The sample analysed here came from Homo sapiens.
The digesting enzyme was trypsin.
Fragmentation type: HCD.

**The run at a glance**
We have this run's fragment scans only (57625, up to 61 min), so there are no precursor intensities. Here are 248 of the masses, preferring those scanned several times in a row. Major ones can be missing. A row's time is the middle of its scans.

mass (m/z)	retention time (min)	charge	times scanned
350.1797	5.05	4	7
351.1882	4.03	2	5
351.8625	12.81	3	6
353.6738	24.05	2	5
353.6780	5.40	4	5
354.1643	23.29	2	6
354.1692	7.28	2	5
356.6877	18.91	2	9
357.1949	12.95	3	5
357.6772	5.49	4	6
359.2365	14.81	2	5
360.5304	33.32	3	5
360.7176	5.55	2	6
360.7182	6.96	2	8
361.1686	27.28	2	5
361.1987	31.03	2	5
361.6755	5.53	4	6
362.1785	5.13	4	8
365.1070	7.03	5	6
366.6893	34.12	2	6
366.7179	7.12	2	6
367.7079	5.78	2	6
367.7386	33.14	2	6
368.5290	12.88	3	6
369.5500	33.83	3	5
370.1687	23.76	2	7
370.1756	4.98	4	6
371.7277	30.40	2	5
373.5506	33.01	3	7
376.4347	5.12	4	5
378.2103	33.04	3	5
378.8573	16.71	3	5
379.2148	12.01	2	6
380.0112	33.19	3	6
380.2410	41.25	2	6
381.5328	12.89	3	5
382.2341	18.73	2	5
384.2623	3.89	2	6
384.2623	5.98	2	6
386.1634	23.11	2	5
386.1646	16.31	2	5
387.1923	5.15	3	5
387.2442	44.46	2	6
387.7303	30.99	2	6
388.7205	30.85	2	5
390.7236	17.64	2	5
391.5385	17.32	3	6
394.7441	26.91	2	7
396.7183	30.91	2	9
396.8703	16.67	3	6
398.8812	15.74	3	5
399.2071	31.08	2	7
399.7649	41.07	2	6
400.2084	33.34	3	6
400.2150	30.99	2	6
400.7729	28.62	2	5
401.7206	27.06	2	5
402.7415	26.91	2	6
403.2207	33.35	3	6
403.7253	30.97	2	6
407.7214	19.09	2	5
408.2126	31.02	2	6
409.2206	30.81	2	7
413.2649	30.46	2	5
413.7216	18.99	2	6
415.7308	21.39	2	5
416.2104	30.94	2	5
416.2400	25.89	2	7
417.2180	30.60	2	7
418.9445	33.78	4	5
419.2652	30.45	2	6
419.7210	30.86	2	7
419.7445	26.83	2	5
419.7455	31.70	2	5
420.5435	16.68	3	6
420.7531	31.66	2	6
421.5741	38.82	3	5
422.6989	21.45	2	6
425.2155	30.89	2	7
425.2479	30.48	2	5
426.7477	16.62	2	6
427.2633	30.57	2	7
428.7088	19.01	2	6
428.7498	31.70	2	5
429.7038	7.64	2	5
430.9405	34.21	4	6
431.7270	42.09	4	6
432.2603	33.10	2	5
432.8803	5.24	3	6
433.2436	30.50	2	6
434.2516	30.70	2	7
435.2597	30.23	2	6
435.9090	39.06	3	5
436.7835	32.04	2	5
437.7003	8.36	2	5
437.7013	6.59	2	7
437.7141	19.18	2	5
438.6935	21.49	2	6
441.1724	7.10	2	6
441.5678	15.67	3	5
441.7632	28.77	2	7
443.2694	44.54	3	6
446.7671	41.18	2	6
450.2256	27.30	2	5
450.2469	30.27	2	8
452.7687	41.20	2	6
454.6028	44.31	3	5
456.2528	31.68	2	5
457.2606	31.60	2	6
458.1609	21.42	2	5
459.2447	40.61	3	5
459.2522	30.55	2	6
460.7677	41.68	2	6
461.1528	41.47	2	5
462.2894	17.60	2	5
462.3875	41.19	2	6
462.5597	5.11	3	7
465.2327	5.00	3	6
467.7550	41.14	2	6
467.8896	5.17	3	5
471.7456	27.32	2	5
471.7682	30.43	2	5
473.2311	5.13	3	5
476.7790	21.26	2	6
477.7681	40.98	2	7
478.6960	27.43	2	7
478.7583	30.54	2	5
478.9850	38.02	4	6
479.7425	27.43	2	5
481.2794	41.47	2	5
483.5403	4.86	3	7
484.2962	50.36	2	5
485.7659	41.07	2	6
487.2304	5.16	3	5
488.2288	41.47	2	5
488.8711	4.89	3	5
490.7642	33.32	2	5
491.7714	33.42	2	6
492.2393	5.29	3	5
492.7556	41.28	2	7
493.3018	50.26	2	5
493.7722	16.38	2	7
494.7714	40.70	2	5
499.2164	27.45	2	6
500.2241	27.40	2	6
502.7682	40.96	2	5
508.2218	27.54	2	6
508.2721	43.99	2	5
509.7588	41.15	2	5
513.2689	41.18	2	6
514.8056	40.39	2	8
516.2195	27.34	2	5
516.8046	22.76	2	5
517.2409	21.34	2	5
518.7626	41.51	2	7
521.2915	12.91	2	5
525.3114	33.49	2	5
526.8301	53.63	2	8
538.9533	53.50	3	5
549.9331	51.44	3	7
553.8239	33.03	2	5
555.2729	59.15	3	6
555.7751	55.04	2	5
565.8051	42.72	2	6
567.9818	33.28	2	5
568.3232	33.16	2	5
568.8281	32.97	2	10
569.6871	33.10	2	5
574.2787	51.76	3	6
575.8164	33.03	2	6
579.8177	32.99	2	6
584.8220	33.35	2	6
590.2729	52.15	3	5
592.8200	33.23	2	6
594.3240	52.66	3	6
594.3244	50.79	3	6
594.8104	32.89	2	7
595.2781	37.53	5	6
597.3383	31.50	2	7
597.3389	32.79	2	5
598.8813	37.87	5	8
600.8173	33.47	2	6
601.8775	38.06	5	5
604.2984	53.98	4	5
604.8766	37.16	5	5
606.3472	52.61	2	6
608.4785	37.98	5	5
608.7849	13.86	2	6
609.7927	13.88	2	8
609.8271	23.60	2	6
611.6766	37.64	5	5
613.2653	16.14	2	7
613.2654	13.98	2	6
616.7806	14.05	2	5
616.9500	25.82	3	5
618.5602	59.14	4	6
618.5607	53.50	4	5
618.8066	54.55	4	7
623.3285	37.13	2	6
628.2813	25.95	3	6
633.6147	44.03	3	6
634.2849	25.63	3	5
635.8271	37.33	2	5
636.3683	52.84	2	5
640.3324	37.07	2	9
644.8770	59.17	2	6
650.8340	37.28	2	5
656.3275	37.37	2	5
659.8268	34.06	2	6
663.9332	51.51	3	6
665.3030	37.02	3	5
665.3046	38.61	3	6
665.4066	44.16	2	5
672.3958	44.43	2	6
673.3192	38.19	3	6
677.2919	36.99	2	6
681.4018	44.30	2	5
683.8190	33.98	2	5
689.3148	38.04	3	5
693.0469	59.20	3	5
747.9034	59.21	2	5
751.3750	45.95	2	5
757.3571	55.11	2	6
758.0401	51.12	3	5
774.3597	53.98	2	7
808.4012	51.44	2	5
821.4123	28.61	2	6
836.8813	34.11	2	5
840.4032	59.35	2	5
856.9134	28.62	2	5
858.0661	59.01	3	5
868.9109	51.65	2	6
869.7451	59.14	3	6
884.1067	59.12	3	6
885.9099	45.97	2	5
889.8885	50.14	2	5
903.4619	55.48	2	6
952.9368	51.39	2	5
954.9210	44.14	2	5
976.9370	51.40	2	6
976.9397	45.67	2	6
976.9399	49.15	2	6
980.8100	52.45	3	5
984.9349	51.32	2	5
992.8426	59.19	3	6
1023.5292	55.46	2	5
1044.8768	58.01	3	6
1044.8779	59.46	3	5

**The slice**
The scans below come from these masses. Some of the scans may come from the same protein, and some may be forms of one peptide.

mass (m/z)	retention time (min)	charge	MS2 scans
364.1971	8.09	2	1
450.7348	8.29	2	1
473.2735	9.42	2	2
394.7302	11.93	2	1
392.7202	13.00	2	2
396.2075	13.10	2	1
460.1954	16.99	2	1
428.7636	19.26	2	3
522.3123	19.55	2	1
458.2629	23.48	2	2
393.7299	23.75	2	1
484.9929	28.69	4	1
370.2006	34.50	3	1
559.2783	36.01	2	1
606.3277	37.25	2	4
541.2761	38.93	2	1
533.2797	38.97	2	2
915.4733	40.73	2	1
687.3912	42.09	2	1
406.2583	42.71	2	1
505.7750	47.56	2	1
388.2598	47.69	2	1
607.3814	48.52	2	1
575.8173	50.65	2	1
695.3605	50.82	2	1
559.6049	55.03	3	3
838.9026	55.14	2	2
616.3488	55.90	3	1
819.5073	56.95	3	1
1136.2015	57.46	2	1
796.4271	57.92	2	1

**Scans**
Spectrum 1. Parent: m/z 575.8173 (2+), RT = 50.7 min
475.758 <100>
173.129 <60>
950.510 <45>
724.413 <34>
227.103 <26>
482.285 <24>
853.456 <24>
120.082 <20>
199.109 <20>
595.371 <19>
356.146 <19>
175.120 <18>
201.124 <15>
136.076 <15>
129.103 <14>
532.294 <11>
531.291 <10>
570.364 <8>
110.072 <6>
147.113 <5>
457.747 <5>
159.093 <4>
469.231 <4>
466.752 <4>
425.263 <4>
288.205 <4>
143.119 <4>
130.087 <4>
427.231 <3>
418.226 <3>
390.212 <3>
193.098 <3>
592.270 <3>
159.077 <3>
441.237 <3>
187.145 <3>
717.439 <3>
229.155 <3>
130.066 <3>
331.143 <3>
Fragment ions: [(175.120, "y_1"), (288.205, "y_2"), (425.263, "y_3"), (482.285, "y_4"), (595.371, "y_5"), (724.413, "y_6"), (853.456, "y_7"), (427.231, "y_7²⁺"), (950.510, "y_8"), (475.758, "y_8²⁺"), (201.124, "b_2"), (418.226, "y_7-H2O²⁺"), (466.752, "y_8-H2O²⁺"), (173.129, "a_2"), (199.109, "internal PE-CO"), (227.103, "internal PE"), (356.146, "internal PEE"), (469.231, "internal LPEE"), (110.072, "Imm-H")]
Possible identities:
  SLPEEIGHLR, 99%
Protein: DISP complex protein LRCH3 (LRCH3, Q96II8)

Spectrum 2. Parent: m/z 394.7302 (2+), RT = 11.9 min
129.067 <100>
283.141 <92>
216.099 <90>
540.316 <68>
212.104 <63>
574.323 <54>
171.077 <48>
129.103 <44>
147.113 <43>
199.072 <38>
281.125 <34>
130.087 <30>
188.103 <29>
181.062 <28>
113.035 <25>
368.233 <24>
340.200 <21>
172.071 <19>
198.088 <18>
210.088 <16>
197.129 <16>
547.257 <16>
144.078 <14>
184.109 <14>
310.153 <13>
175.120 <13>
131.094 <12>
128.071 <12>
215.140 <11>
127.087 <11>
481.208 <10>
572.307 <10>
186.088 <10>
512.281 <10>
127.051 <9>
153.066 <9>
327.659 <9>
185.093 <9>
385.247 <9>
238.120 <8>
Fragment ions: [(147.113, "y_1"), (574.323, "y_5"), (215.140, "b_2"), (129.103, "y_1-H2O"), (130.087, "y_1-NH3"), (197.129, "b_2-H2O")]
Possible identities:
  LTENAIK, 45%
  TLEIQGK, 30%
Different peptides fit this precursor.
Protein: Isoform 3 of Nesprin-1 (SYNE1, Q8NF91-3) (or a close relative), if the peptide is right

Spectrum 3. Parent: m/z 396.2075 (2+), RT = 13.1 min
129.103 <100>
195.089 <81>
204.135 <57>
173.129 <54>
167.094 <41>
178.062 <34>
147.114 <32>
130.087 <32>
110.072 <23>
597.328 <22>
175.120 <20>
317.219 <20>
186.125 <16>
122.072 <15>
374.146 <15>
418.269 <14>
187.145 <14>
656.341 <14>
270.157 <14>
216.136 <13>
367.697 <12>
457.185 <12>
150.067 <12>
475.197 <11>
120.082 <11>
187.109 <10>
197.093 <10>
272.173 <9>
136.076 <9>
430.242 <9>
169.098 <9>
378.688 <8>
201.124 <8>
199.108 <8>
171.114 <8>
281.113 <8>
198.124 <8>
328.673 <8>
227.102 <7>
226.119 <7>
Fragment ions: no assignments
Possible identities: not identified

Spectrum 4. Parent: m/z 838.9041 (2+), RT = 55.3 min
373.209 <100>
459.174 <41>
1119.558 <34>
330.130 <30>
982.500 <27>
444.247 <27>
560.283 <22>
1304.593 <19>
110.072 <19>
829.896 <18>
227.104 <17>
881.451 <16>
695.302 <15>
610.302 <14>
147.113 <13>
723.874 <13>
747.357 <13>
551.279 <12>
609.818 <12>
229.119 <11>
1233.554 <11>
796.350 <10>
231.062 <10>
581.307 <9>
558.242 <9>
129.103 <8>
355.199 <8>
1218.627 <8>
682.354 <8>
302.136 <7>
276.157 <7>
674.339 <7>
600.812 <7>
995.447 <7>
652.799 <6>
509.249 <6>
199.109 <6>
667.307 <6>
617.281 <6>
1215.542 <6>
Fragment ions: [(147.113, "y_1"), (276.157, "y_2"), (373.209, "y_3"), (444.247, "y_4"), (581.307, "y_5"), (682.354, "y_6"), (881.451, "y_8"), (982.500, "y_9"), (1119.558, "y_10"), (560.283, "y_10²⁺"), (1218.627, "y_11"), (609.818, "y_11²⁺"), (674.339, "y_12²⁺"), (723.874, "y_13²⁺"), (231.062, "b_2"), (330.130, "b_3"), (459.174, "b_4"), (558.242, "b_5"), (695.302, "b_6"), (796.350, "b_7"), (995.447, "b_9"), (1233.554, "b_11"), (617.281, "b_11²⁺"), (1304.593, "b_12"), (652.799, "b_12²⁺"), (129.103, "y_1-H2O"), (355.199, "y_3-H2O"), (551.279, "y_10-H2O²⁺"), (600.812, "y_11-H2O²⁺"), (1215.542, "b_11-H2O"), (302.136, "a_3"), (667.307, "a_6"), (829.896, "precursor-H2O²⁺"), (199.109, "internal PE-CO"), (227.104, "internal PE"), (229.119, "internal VE"), (110.072, "Imm-H")]
Possible identities:
  DDVEVHTAQTHAPEK, 99%

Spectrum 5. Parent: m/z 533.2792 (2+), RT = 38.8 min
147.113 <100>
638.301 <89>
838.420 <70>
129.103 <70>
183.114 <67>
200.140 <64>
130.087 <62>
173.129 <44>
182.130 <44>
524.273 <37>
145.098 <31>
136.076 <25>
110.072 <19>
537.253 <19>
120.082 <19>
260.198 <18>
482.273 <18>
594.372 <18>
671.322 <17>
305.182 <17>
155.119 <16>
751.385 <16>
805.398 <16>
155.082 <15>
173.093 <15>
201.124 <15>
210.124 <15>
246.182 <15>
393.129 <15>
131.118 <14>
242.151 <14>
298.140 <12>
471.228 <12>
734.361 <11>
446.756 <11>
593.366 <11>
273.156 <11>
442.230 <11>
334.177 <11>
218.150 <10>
Fragment ions: [(147.113, "y_1"), (246.182, "y_2"), (537.253, "y_4"), (638.301, "y_5"), (751.385, "y_6"), (838.420, "y_7"), (129.103, "y_1-H2O"), (130.087, "y_1-NH3"), (734.361, "y_6-NH3"), (210.124, "b_2-H2O"), (298.140, "b_3-NH3"), (671.322, "b_6-H2O"), (200.140, "a_2"), (524.273, "precursor-H2O²⁺"), (173.129, "internal SI-CO"), (183.114, "internal SI-H2O"), (201.124, "internal SI"), (393.129, "internal TC(cam)M")]
Possible identities:
  QVSITC(cam)MVK, 99%

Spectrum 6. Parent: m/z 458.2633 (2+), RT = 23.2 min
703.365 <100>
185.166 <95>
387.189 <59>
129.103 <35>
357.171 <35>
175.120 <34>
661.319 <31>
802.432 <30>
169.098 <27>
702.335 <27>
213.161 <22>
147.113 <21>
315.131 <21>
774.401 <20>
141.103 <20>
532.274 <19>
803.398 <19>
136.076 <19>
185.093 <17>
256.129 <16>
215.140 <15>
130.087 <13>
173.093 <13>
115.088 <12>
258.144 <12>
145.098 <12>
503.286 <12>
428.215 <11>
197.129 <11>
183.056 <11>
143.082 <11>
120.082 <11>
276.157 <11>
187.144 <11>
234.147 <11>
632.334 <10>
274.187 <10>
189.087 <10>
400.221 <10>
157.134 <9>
Fragment ions: [(147.113, "y_1"), (276.157, "y_2"), (503.286, "y_4"), (632.334, "y_5"), (703.365, "y_6"), (802.432, "y_7"), (213.161, "b_2"), (129.103, "y_1-H2O"), (130.087, "y_1-NH3"), (258.144, "y_2-H2O"), (185.166, "a_2"), (315.131, "internal AEN"), (428.215, "internal AENL")]
Possible identities:
  IVAENLEK, 99%
Protein: Beclin-1 (BECN1, Q14457)

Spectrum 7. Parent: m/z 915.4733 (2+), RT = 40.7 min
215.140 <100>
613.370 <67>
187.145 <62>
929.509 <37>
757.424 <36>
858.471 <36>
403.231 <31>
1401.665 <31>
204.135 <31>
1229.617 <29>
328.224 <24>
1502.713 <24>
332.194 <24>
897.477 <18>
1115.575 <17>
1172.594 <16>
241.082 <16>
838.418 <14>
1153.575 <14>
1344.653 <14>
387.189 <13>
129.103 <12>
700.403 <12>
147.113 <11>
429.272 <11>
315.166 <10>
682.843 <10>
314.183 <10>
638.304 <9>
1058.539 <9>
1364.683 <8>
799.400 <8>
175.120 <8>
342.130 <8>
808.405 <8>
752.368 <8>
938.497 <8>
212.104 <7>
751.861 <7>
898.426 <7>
Fragment ions: [(147.113, "y_1"), (204.135, "y_2"), (332.194, "y_3"), (403.231, "y_4"), (613.370, "y_6"), (700.403, "y_7"), (757.424, "y_8"), (858.471, "y_9"), (929.509, "y_10"), (1115.575, "y_12"), (1172.594, "y_13"), (1229.617, "y_14"), (1344.653, "y_15"), (1401.665, "y_16"), (1502.713, "y_17"), (751.861, "y_17²⁺"), (808.405, "y_18²⁺"), (215.140, "b_2"), (328.224, "b_3"), (429.272, "b_4"), (129.103, "y_1-H2O"), (314.183, "y_3-H2O"), (315.166, "y_3-NH3"), (799.400, "y_18-H2O²⁺"), (187.145, "a_2"), (387.189, "internal LTGD"), (752.368, "y_17²⁺ 13C")]
Possible identities:
  TLLTGDGGGEATGSPLAQGK, 99%
Protein: Myosin phosphatase Rho-interacting protein (MPRIP, Q6WCQ1)

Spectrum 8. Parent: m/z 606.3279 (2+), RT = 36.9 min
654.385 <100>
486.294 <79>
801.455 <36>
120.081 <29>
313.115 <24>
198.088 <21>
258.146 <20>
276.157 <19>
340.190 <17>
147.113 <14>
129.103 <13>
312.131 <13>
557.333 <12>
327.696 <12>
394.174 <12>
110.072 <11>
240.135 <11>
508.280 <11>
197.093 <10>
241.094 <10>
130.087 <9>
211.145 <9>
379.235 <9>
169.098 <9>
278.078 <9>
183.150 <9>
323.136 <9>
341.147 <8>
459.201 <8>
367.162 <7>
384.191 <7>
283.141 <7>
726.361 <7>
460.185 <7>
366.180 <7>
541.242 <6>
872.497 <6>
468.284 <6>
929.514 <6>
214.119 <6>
Fragment ions: [(147.113, "y_1"), (276.157, "y_2"), (486.294, "y_4"), (557.333, "y_5"), (654.385, "y_6"), (327.696, "y_6²⁺"), (801.455, "y_7"), (872.497, "y_8"), (929.514, "y_9"), (214.119, "b_2"), (283.141, "b_3"), (726.361, "b_8"), (129.103, "y_1-H2O"), (130.087, "y_1-NH3"), (258.146, "y_2-H2O"), (468.284, "y_4-H2O"), (197.093, "b_2-NH3"), (323.136, "b_4-NH3"), (394.174, "b_5-NH3"), (541.242, "b_6-NH3"), (169.098, "internal PA"), (183.150, "internal PI-CO"), (198.088, "internal S(-h2o)GA"), (211.145, "internal PI"), (241.094, "internal NS(-h2o)G"), (312.131, "internal NS(-h2o)GA"), (340.190, "internal PIE"), (379.235, "internal PAPI"), (508.280, "internal PAPIE"), (120.081, "Imm-F")]
Possible identities:
  VNS(-h2o)GAFPAPIEK, 90%

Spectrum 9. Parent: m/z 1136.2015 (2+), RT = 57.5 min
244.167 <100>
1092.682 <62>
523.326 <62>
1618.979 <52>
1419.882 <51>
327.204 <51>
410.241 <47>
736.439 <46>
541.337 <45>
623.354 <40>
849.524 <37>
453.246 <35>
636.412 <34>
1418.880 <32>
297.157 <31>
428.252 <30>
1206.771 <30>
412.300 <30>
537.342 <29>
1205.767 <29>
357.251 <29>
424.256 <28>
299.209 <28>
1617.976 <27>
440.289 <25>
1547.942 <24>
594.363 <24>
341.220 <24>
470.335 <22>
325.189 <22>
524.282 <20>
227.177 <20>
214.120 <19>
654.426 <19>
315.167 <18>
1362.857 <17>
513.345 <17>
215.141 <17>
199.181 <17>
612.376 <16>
Fragment ions: [(244.167, "y_2"), (357.251, "y_3"), (470.335, "y_4"), (1092.682, "y_10"), (1205.767, "y_11"), (1418.880, "y_14"), (1617.976, "y_16"), (227.177, "b_2"), (341.220, "b_4"), (440.289, "b_5"), (541.337, "b_6"), (654.426, "b_7"), (523.326, "b_6-H2O"), (636.412, "b_7-H2O"), (199.181, "a_2"), (513.345, "a_6"), (214.120, "internal GGV"), (215.141, "internal TI"), (315.167, "internal GGVT"), (325.189, "internal LPN"), (327.204, "internal LGGV"), (424.256, "internal VLPN"), (453.246, "internal PNIQ"), (524.282, "internal PNIQA"), (623.354, "internal PNIQAV"), (1206.771, "y_11 13C"), (1419.882, "y_14 13C"), (1618.979, "y_16 13C")]
Possible identities:
  LLGGVTIAQGGVLPNIQAVLLPK, 99%
Protein: Histone H2AX (H2AX, P16104) (or a close relative)

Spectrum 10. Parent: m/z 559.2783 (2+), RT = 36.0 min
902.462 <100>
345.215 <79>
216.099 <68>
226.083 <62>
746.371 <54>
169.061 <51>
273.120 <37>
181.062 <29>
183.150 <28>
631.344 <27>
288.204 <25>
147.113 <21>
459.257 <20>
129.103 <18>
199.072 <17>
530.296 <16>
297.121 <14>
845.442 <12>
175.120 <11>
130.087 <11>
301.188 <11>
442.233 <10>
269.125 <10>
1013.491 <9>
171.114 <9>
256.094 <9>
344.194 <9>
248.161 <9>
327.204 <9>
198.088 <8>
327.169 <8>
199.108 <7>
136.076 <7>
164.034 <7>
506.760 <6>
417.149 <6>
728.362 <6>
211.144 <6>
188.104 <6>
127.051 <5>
Fragment ions: [(147.113, "y_1"), (248.161, "y_2"), (345.215, "y_3"), (459.257, "y_4"), (530.296, "y_5"), (631.344, "y_6"), (746.371, "y_7"), (845.442, "y_8"), (902.462, "y_9"), (216.099, "b_2"), (273.120, "b_3"), (129.103, "y_1-H2O"), (130.087, "y_1-NH3"), (327.204, "y_3-H2O"), (442.233, "y_4-NH3"), (728.362, "y_7-H2O"), (1013.491, "y_10-NH3"), (506.760, "y_10-H2O²⁺"), (198.088, "b_2-H2O"), (199.072, "b_2-NH3"), (256.094, "b_3-NH3"), (188.104, "a_2"), (171.114, "internal PT-CO"), (199.108, "internal PT")]
Possible identities:
  SQGVDTANPTK, 99%

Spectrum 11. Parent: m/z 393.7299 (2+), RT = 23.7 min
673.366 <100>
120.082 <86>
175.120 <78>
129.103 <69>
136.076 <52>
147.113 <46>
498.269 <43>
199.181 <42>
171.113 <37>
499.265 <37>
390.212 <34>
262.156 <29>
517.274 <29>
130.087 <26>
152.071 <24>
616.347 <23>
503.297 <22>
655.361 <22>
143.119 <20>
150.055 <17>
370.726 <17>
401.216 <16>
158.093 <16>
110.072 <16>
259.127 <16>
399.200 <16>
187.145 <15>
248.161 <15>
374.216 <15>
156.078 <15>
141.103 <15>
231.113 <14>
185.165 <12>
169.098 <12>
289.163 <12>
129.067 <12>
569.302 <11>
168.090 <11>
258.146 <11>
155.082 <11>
Fragment ions: [(175.120, "y_1"), (517.274, "y_4"), (616.347, "y_5"), (673.366, "y_6"), (171.113, "b_2"), (158.093, "y_1-NH3"), (499.265, "y_4-H2O"), (655.361, "y_6-H2O"), (143.119, "a_2")]
Possible identities:
  LGVDVQR, 95%
Protein: Serine/threonine-protein kinase MRCK beta (CDC42BPB, Q9Y5S2) (or a close relative)

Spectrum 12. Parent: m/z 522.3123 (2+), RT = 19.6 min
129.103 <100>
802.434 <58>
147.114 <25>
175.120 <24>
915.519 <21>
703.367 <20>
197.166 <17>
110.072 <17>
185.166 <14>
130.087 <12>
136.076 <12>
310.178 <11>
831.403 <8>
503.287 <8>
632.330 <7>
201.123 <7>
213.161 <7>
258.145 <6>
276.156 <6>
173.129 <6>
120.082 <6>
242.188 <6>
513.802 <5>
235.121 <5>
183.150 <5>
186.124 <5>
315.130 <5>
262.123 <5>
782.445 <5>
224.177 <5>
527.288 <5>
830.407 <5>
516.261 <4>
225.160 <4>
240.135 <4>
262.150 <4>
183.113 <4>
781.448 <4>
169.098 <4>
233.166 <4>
Compared with scan 6, the neutral mass is about 128.10 Da heavier. Shared peaks include that scan's y_1, y_2, y_4, y_5, y_6 and y_7.
Fragment ions: [(147.114, "y_1"), (276.156, "y_2"), (503.287, "y_4"), (632.330, "y_5"), (703.367, "y_6"), (802.434, "y_7"), (915.519, "y_8"), (242.188, "b_2"), (129.103, "y_1-H2O"), (130.087, "y_1-NH3"), (258.145, "y_2-H2O"), (224.177, "b_2-H2O"), (225.160, "b_2-NH3"), (513.802, "precursor-NH3²⁺"), (315.130, "internal AEN")]
Possible identities:
  KIVAENLEK, 99%
Protein: Beclin-1 (BECN1, Q14457)

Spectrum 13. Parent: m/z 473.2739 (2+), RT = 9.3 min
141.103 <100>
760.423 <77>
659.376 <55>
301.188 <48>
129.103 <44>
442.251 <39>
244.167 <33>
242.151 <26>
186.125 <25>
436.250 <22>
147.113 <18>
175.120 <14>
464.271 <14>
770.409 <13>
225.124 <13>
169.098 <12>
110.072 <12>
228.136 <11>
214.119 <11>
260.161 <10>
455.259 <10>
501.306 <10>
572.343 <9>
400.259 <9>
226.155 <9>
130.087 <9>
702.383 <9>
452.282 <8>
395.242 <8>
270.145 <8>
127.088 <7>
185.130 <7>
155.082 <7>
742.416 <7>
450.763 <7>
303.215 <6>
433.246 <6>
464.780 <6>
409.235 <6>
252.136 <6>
Fragment ions: [(147.113, "y_1"), (244.167, "y_2"), (301.188, "y_3"), (400.259, "y_4"), (501.306, "y_5"), (572.343, "y_6"), (659.376, "y_7"), (760.423, "y_8"), (702.383, "b_7"), (129.103, "y_1-H2O"), (130.087, "y_1-NH3"), (226.155, "y_2-H2O"), (242.151, "y_5-H2O²⁺"), (742.416, "y_8-H2O"), (270.145, "b_2-NH3"), (214.119, "b_4-H2O²⁺"), (464.271, "precursor-H2O²⁺"), (127.088, "internal GP-CO"), (155.082, "internal GP")]
Possible identities:
  K(cam)TSATVGPK, 55%
  (cam)-KTSATVGPK, 35%
Localization is not certain.
Protein: Histone H2AX (H2AX, P16104)

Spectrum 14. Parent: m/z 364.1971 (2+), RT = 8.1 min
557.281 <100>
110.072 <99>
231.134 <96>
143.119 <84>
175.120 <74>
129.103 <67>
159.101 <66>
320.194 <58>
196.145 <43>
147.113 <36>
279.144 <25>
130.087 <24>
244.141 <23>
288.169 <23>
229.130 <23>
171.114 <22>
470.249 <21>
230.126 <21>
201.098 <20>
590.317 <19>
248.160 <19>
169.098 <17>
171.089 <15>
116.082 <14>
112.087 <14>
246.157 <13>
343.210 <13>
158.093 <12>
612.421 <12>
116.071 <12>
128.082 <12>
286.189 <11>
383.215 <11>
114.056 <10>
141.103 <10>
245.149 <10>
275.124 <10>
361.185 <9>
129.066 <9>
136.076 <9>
Fragment ions: [(175.120, "y_1"), (246.157, "y_2"), (383.215, "y_3"), (470.249, "y_4"), (557.281, "y_5"), (279.144, "y_5²⁺"), (171.114, "b_2"), (158.093, "y_1-NH3"), (229.130, "y_2-NH3"), (143.119, "a_2"), (110.072, "Imm-H"), (112.087, "Imm-R-NH3")]
Possible identities:
  GLSSHAR, 98%
Protein: Protein Wiz (WIZ, O95785)

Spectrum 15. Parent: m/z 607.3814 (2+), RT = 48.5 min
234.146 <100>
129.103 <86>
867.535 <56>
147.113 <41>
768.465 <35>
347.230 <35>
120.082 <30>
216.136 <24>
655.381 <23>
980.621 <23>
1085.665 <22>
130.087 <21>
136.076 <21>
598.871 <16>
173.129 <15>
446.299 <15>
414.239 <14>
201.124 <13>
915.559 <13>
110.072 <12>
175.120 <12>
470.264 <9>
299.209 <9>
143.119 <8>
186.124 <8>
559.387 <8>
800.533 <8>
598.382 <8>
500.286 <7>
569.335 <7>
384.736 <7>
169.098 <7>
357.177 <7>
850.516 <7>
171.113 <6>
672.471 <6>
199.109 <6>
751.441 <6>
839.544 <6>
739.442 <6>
Fragment ions: [(147.113, "y_1"), (234.146, "y_2"), (347.230, "y_3"), (446.299, "y_4"), (559.387, "y_5"), (672.471, "y_6"), (655.381, "b_5"), (768.465, "b_6"), (384.736, "b_6²⁺"), (867.535, "b_7"), (980.621, "b_8"), (129.103, "y_1-H2O"), (130.087, "y_1-NH3"), (216.136, "y_2-H2O"), (751.441, "b_6-NH3"), (850.516, "b_7-NH3"), (839.544, "a_7"), (598.382, "precursor-H2O²⁺"), (598.871, "precursor-NH3²⁺"), (173.129, "internal LS-CO"), (201.124, "internal LS")]
Possible identities:
  EKQRLLVLSK, 85%
Protein: Nitric oxide synthase 1 (NOS1, P29475)

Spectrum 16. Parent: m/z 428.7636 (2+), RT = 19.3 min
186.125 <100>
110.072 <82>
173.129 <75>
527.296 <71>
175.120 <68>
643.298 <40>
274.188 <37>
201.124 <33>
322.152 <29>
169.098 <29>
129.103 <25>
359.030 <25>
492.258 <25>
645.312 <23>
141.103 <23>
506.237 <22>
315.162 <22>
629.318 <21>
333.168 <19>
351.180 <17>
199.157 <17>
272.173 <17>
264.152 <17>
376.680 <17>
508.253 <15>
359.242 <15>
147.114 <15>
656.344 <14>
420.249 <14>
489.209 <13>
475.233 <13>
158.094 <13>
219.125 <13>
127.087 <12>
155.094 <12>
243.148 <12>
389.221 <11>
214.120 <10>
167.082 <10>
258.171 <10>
Fragment ions: [(175.120, "y_1"), (158.094, "y_1-NH3"), (420.249, "precursor-NH3²⁺")]
Possible identities:
  RFIPPAR, 60%
Protein: Beclin-1 (BECN1, Q14457), if the peptide is right

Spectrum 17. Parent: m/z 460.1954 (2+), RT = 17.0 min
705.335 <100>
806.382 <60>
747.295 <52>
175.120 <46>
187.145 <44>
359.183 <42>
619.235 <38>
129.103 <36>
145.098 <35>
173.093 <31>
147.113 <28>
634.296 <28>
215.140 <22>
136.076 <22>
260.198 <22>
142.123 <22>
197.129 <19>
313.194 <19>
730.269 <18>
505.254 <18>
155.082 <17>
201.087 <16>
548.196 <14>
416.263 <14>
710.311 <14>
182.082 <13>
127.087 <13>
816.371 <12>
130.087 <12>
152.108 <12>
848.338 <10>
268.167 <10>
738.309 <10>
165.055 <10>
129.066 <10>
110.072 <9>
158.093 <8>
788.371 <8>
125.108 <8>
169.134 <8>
Fragment ions: [(182.082, "y_1"), (548.196, "y_4"), (619.235, "y_5"), (747.295, "y_6"), (848.338, "y_7"), (173.093, "b_2"), (738.309, "b_7"), (730.269, "y_6-NH3"), (155.082, "b_2-H2O"), (145.098, "a_2"), (710.311, "a_7"), (136.076, "Imm-Y")]
Possible identities:
  ATQASQEY and a sodium ion in place of a proton (+21.982 Da), position not fixed by the fragments, 90%
Protein: Histone H2AX (H2AX, P16104)

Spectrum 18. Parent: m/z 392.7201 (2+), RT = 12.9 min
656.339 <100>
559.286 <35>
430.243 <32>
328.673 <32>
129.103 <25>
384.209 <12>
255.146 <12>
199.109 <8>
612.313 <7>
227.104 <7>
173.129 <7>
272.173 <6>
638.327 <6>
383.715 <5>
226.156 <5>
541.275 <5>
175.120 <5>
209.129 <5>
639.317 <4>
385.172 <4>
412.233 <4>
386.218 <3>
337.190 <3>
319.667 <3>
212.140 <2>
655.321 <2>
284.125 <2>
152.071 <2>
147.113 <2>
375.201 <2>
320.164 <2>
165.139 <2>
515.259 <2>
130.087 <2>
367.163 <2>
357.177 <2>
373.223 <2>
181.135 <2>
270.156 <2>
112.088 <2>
Fragment ions: [(175.120, "y_1"), (272.173, "y_2"), (373.223, "y_3"), (430.243, "y_4"), (559.286, "y_5"), (656.339, "y_6"), (328.673, "y_6²⁺"), (226.156, "b_2"), (255.146, "y_2-NH3"), (412.233, "y_4-H2O"), (541.275, "y_5-H2O"), (638.327, "y_6-H2O"), (639.317, "y_6-NH3"), (319.667, "y_6-H2O²⁺"), (320.164, "y_6-NH3²⁺"), (209.129, "b_2-NH3"), (337.190, "b_3-H2O"), (383.715, "precursor-H2O²⁺"), (384.209, "precursor-NH3²⁺"), (199.109, "internal TP"), (227.104, "internal PE"), (284.125, "internal PEG"), (385.172, "internal PEGT"), (112.088, "Imm-R-NH3")]
Possible identities:
  KPEGTPR, 99%

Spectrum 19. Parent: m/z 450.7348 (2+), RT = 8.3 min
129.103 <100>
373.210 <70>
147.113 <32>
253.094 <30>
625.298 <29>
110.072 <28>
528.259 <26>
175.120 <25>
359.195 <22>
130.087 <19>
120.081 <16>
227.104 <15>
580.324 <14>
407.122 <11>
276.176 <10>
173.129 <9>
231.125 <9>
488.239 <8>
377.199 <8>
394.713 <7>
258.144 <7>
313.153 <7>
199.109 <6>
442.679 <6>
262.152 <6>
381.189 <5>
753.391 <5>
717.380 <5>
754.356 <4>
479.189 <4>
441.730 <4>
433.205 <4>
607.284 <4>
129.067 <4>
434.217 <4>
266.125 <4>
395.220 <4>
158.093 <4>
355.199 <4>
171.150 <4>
Fragment ions: [(147.113, "y_1"), (377.199, "y_3"), (395.220, "y_6²⁺"), (625.298, "b_5"), (313.153, "b_5²⁺"), (754.356, "b_6"), (129.103, "y_1-H2O"), (130.087, "y_1-NH3"), (258.144, "y_2-H2O"), (359.195, "y_3-H2O"), (441.730, "precursor-H2O²⁺"), (110.072, "Imm-H"), (120.081, "Imm-F")]
Possible identities:
  (pyro)-QKFHTEK, 60%
  RTHTEEK, 5%
Different peptides fit this precursor.
Protein: Immunoglobulin superfamily member 2 (CD101, Q93033), if the peptide is right

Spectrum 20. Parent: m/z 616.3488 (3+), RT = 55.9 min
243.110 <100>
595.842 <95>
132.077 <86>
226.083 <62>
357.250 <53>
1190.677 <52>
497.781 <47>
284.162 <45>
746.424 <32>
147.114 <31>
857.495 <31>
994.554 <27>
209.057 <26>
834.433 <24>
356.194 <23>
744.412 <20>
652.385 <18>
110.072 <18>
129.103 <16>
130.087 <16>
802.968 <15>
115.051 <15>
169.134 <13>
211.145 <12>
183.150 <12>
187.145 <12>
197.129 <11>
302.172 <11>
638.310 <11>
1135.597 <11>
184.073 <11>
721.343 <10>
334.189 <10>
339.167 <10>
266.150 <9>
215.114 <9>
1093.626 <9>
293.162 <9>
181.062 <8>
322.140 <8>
Fragment ions: [(147.114, "y_1"), (357.250, "y_3"), (744.412, "y_6"), (857.495, "y_7"), (994.554, "y_8"), (497.781, "y_8²⁺"), (1093.626, "y_9"), (1190.677, "y_10"), (595.842, "y_10²⁺"), (652.385, "y_11²⁺"), (746.424, "y_13²⁺"), (802.968, "y_14²⁺"), (243.110, "b_2"), (356.194, "b_3"), (129.103, "y_1-H2O"), (130.087, "y_1-NH3"), (226.083, "b_2-NH3"), (339.167, "b_3-NH3"), (215.114, "a_2"), (169.134, "internal PV-CO"), (183.150, "internal LP-CO"), (197.129, "internal PV"), (211.145, "internal LP"), (284.162, "internal LST-H2O"), (302.172, "internal LST"), (334.189, "internal PVH"), (721.343, "internal PVHLC(cam)N"), (110.072, "Imm-H")]
Possible identities:
  NQLSTLPVHLC(cam)NLPLK, 99%
Protein: DISP complex protein LRCH3 (LRCH3, Q96II8)

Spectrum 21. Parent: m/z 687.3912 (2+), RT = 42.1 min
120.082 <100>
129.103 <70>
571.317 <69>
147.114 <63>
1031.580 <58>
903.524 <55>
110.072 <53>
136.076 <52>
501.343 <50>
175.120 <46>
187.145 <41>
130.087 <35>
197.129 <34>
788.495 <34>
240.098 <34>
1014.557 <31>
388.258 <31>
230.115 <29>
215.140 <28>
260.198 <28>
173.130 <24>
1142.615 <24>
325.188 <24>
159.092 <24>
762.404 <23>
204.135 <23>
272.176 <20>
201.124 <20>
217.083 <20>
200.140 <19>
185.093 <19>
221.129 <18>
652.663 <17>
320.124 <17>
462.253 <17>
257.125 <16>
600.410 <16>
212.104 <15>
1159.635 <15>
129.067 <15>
Fragment ions: [(147.114, "y_1"), (260.198, "y_2"), (388.258, "y_3"), (501.343, "y_4"), (600.410, "y_5"), (788.495, "y_7"), (903.524, "y_8"), (1031.580, "y_9"), (1159.635, "y_10"), (215.140, "b_2"), (129.103, "y_1-H2O"), (130.087, "y_1-NH3"), (1014.557, "y_9-NH3"), (1142.615, "y_10-NH3"), (571.317, "y_10-H2O²⁺"), (197.129, "b_2-H2O"), (325.188, "b_3-H2O"), (187.145, "a_2"), (212.104, "internal TQ-H2O"), (217.083, "internal DT"), (230.115, "internal TQ"), (257.125, "internal QQ")]
Possible identities:
  LTQQDTSVLQLK, 99%
Protein: Dixin (DIXDC1, Q155Q3)

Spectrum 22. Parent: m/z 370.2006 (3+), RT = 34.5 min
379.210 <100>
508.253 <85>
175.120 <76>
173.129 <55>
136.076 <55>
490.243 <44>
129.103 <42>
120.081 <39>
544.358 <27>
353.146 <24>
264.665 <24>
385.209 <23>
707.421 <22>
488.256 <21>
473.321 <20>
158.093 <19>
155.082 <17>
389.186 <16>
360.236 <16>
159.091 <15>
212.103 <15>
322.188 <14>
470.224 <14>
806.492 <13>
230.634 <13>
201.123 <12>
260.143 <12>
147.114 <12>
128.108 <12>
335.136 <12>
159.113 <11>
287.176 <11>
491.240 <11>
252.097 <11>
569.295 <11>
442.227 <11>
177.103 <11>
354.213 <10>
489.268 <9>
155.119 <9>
Fragment ions: [(175.120, "y_1"), (322.188, "y_2"), (379.210, "y_3"), (508.253, "y_4"), (260.143, "b_2"), (389.186, "b_3"), (488.256, "b_4"), (158.093, "y_1-NH3"), (490.243, "y_4-H2O"), (120.081, "Imm-F")]
Possible identities:
  MKEVLEGFR, 99%
Protein: Transforming acidic coiled-coil-containing protein 2 (TACC2, O95359)

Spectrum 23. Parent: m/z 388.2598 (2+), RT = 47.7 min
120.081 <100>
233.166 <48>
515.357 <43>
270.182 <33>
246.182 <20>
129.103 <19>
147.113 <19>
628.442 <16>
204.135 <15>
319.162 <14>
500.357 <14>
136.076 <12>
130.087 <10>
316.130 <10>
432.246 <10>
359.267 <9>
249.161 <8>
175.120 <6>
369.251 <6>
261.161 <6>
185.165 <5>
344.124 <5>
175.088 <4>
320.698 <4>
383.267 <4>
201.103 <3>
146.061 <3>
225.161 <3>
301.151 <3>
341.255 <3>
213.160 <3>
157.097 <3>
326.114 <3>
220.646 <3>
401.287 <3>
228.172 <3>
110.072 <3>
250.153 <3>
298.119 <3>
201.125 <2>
Fragment ions: [(147.113, "y_1"), (246.182, "y_2"), (359.267, "y_3"), (515.357, "y_5"), (628.442, "y_6"), (261.161, "b_2"), (129.103, "y_1-H2O"), (130.087, "y_1-NH3"), (228.172, "y_2-H2O"), (341.255, "y_3-H2O"), (233.166, "a_2"), (157.097, "internal GV"), (185.165, "internal VI-CO"), (213.160, "internal VI"), (270.182, "internal LGV"), (369.251, "internal GVIV"), (383.267, "internal LGVI"), (120.081, "Imm-F")]
Possible identities:
  FLGVIVK, 99%
Protein: Zinc finger protein 280C (ZNF280C, Q8ND82)

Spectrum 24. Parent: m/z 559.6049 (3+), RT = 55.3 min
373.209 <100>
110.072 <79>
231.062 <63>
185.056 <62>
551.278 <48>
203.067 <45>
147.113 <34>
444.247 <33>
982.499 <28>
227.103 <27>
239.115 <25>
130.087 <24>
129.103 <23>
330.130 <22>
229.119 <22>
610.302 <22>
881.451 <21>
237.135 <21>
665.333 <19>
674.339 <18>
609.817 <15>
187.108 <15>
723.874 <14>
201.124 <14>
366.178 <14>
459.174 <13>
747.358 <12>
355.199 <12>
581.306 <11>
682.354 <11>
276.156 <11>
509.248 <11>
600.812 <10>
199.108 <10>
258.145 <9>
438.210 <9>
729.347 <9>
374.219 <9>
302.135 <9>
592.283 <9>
The same neutral mass as scan 4, in a different charge state and at about the same time. Shared peaks include scan 4's y_4, y_5, y_6, y_8, y_9, y_11²⁺, y_12²⁺ and y_13²⁺.
Fragment ions: [(147.113, "y_1"), (276.156, "y_2"), (373.209, "y_3"), (187.108, "y_3²⁺"), (444.247, "y_4"), (581.306, "y_5"), (682.354, "y_6"), (881.451, "y_8"), (982.499, "y_9"), (609.817, "y_11²⁺"), (674.339, "y_12²⁺"), (723.874, "y_13²⁺"), (231.062, "b_2"), (330.130, "b_3"), (459.174, "b_4"), (129.103, "y_1-H2O"), (130.087, "y_1-NH3"), (258.145, "y_2-H2O"), (355.199, "y_3-H2O"), (665.333, "y_6-NH3"), (551.278, "y_10-H2O²⁺"), (600.812, "y_11-H2O²⁺"), (203.067, "a_2"), (302.135, "a_3"), (199.108, "internal PE-CO"), (201.124, "internal VE-CO"), (227.103, "internal PE"), (229.119, "internal VE"), (237.135, "internal VH"), (239.115, "internal HT"), (366.178, "internal EVH"), (438.210, "internal HTAQ"), (110.072, "Imm-H")]
Possible identities:
  DDVEVHTAQTHAPEK, 99%

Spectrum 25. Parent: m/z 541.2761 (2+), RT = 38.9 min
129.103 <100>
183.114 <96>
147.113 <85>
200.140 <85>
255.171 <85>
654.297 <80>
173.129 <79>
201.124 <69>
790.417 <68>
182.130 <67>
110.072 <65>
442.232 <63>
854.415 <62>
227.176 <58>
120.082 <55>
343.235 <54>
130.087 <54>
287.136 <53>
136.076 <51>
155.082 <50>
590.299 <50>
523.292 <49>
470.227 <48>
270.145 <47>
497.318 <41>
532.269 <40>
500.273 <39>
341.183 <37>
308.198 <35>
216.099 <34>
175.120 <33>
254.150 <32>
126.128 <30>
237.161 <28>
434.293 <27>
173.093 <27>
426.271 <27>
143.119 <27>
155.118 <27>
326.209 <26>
Against scan 5, the neutral mass is about 15.99 Da heavier. Shared peaks include that scan's y_1. Shifted by that mass: scan 5's y_5 to 654.297, y_7 to 854.415.
Fragment ions: [(147.113, "y_1"), (654.297, "y_5"), (854.415, "y_7"), (129.103, "y_1-H2O"), (130.087, "y_1-NH3"), (590.299, "y_5-CH4SO"), (790.417, "y_7-CH4SO"), (200.140, "a_2"), (532.269, "precursor-H2O²⁺")]
Possible identities:
  QVSITC(cam)M(ox)VK, 65%

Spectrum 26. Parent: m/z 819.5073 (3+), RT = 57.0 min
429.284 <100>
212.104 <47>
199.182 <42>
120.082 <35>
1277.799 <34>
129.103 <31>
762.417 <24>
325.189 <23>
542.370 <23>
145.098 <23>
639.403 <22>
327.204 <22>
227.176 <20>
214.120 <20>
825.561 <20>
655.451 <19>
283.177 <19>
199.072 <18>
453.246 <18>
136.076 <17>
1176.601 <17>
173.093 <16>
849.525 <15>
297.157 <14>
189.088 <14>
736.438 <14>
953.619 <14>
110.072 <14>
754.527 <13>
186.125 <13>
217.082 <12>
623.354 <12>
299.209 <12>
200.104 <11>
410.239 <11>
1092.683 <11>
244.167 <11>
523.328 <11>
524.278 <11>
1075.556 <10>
Fragment ions: [(429.284, "y_3"), (542.370, "y_4"), (655.451, "y_5"), (754.527, "y_6"), (825.561, "y_7"), (953.619, "y_8"), (1277.799, "y_11"), (639.403, "y_11²⁺"), (227.176, "b_2"), (129.103, "y_1-H2O"), (523.328, "b_6-H2O"), (199.182, "a_2"), (214.120, "internal GGV"), (325.189, "internal LPN"), (327.204, "internal LGGV"), (453.246, "internal PNIQ"), (623.354, "internal PNIQAV")]
Possible identities:
  LLGGVTIAQGGVLPNIQAVLLPK(cam)K, 40%
Protein: Histone H2AX (H2AX, P16104) (or a close relative), if the peptide is right

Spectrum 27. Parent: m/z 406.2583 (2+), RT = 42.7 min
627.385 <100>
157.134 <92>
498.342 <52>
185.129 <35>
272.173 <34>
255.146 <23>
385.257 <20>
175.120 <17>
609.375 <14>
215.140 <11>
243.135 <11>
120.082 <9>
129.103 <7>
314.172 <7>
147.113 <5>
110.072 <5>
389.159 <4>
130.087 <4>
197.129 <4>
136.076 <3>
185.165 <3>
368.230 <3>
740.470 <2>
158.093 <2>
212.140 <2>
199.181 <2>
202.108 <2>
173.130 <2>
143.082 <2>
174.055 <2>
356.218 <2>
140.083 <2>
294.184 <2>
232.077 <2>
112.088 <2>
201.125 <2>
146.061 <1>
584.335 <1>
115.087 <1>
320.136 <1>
Fragment ions: [(175.120, "y_1"), (272.173, "y_2"), (385.257, "y_3"), (498.342, "y_4"), (627.385, "y_5"), (740.470, "y_6"), (185.129, "b_2"), (314.172, "b_3"), (158.093, "y_1-NH3"), (255.146, "y_2-NH3"), (368.230, "y_3-NH3"), (609.375, "y_5-H2O"), (157.134, "a_2"), (215.140, "internal LE-CO"), (243.135, "internal LE"), (356.218, "internal LEI"), (112.088, "Imm-R-NH3")]
Possible identities:
  ALEIIPR, 90%

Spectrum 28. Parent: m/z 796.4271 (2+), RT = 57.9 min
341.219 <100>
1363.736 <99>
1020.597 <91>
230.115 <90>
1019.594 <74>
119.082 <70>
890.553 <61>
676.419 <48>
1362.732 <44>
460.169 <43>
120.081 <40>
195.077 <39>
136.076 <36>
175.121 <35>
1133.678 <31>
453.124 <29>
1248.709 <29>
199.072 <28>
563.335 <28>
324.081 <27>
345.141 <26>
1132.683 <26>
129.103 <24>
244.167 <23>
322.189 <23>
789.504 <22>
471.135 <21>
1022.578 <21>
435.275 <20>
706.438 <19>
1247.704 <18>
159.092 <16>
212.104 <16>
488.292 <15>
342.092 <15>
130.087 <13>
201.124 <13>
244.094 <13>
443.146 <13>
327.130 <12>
Fragment ions: no assignments
Possible identities: not identified

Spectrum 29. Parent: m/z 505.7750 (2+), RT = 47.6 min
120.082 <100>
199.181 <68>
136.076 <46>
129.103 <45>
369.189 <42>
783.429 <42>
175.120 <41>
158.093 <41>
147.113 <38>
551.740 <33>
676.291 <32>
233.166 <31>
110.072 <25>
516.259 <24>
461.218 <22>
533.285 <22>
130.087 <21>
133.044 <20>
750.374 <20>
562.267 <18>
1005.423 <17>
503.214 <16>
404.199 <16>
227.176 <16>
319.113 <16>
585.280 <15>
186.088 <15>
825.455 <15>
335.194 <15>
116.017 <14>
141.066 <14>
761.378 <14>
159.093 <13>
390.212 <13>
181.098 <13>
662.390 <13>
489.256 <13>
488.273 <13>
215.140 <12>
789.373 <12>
Fragment ions: [(147.113, "y_1"), (662.390, "y_5"), (825.455, "y_6"), (186.088, "b_2"), (129.103, "y_1-H2O"), (130.087, "y_1-NH3"), (158.093, "a_2"), (136.076, "Imm-Y"), (159.093, "Imm-W")]
Possible identities:
  NAYVW(ox)TLK, 35%
Protein: Actin-related protein 2/3 complex subunit 1B (ARPC1B, O15143), if the peptide is right

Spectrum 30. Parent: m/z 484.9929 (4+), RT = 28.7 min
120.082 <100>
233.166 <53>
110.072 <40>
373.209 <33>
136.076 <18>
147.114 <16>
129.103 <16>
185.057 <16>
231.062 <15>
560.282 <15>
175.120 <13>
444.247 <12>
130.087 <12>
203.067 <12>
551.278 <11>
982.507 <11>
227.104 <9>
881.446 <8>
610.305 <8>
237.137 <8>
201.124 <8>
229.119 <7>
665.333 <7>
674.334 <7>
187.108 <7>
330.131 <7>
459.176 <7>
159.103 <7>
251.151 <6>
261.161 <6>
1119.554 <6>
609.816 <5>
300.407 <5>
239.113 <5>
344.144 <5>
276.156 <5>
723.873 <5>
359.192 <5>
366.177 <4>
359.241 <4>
Relative to scan 4, this peptide measures about 260.15 Da heavier. Shared peaks include that scan's y_4, y_8, y_9, y_10, y_10²⁺, y_11²⁺, y_12²⁺ and y_13²⁺.
Fragment ions: [(147.114, "y_1"), (276.156, "y_2"), (373.209, "y_3"), (187.108, "y_3²⁺"), (444.247, "y_4"), (881.446, "y_8"), (982.507, "y_9"), (1119.554, "y_10"), (560.282, "y_10²⁺"), (609.816, "y_11²⁺"), (674.334, "y_12²⁺"), (723.873, "y_13²⁺"), (261.161, "b_2"), (129.103, "y_1-H2O"), (130.087, "y_1-NH3"), (665.333, "y_6-NH3"), (551.278, "y_10-H2O²⁺"), (233.166, "a_2"), (201.124, "internal ID-CO"), (203.067, "internal DD-CO"), (227.104, "internal PE"), (229.119, "internal ID"), (231.062, "internal DD"), (237.137, "internal VH"), (239.113, "internal HT"), (330.131, "internal DDV"), (344.144, "internal IDD"), (366.177, "internal EVH"), (459.176, "internal DDVE"), (110.072, "Imm-H"), (120.082, "Imm-F")]
Possible identities:
  FIDDVEVHTAQTHAPEK, 99%

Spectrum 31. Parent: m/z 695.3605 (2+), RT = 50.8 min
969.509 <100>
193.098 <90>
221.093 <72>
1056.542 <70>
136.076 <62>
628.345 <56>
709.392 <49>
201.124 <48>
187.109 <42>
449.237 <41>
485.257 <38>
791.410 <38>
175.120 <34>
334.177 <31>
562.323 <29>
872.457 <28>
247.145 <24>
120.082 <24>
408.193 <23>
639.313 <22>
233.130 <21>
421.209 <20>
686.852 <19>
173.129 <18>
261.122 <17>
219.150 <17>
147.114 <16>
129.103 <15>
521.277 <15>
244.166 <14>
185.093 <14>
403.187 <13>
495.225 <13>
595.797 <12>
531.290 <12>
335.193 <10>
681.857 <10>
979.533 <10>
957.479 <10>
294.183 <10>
Fragment ions: [(147.114, "y_1"), (335.193, "y_3"), (449.237, "y_4"), (562.323, "y_5"), (709.392, "y_6"), (872.457, "y_7"), (969.509, "y_8"), (485.257, "y_8²⁺"), (1056.542, "y_9"), (221.093, "b_2"), (334.177, "b_3"), (421.209, "b_4"), (129.103, "y_1-H2O"), (193.098, "a_2"), (686.852, "precursor-NH3²⁺"), (173.129, "internal IS-CO"), (185.093, "internal SP"), (201.124, "internal IS"), (408.193, "internal PYF"), (495.225, "internal SPYF"), (521.277, "internal PYFI"), (120.082, "Imm-F"), (136.076, "Imm-Y")]
Possible identities:
  GYISPYFINTSK, 99%
Protein: 60 kDa heat shock protein, mitochondrial (HSPD1, P10809)

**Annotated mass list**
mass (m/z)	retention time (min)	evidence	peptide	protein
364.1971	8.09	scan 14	GLSSHAR	WIZ
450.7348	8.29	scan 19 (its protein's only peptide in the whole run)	(pyro)-QKFHTEK (uncertain)	CD101, if the peptide is right (rests on one peptide)
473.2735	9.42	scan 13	K(cam)TSATVGPK (site uncertain)	H2AX
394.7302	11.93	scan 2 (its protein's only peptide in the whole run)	LTENAIK (only a guess)	SYNE1 (or a close relative), if the peptide is right (rests on one peptide)
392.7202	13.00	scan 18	KPEGTPR	-
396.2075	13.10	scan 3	not assigned	-
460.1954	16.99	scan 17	ATQASQEY plus a sodium ion in place of a proton (+21.982 Da), site not determined	H2AX
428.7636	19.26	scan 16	RFIPPAR (uncertain)	BECN1, if the peptide is right
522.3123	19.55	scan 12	KIVAENLEK	BECN1
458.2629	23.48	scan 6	IVAENLEK	BECN1
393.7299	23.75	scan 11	LGVDVQR	CDC42BPB (or a close relative)
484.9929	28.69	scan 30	FIDDVEVHTAQTHAPEK	-
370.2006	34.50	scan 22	MKEVLEGFR	TACC2
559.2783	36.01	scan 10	SQGVDTANPTK	-
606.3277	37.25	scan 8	VNS(-h2o)GAFPAPIEK	-
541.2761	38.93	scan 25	QVSITC(cam)M(ox)VK (uncertain)	-
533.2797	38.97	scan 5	QVSITC(cam)MVK	-
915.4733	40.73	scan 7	TLLTGDGGGEATGSPLAQGK	MPRIP
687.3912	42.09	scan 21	LTQQDTSVLQLK	DIXDC1
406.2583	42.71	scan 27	ALEIIPR	-
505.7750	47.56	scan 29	NAYVW(ox)TLK (only a guess)	ARPC1B, if the peptide is right
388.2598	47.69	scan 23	FLGVIVK	ZNF280C
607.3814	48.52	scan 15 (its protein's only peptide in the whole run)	EKQRLLVLSK	NOS1 (rests on one peptide)
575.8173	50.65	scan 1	SLPEEIGHLR	LRCH3
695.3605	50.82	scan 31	GYISPYFINTSK	HSPD1
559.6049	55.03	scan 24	DDVEVHTAQTHAPEK	-
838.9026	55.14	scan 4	DDVEVHTAQTHAPEK	-
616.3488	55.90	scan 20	NQLSTLPVHLC(cam)NLPLK	LRCH3
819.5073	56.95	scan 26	LLGGVTIAQGGVLPNIQAVLLPK(cam)K (only a guess)	H2AX (or a close relative), if the peptide is right
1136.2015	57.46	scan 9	LLGGVTIAQGGVLPNIQAVLLPK	H2AX (or a close relative)
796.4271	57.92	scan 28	not assigned	-

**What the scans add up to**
- Scans 1 and 20: 2 peptides of DISP complex protein LRCH3 (LRCH3, Q96II8). These scans cover residues 138-153 and 164-173 of its 777 residues.
- Scans 6 and 12: 2 peptides of Beclin-1 (BECN1, Q14457). These scans cover residues 206-214 of its 450 residues. Scan 16 may belong here too.
- Scans 9, 13 and 17: 3 peptides of Histone H2AX (H2AX, P16104). These scans cover residues 97-128 and 136-143 of its 143 residues. 1 of the peptides could also come from a close relative. Scan 26 may belong here too.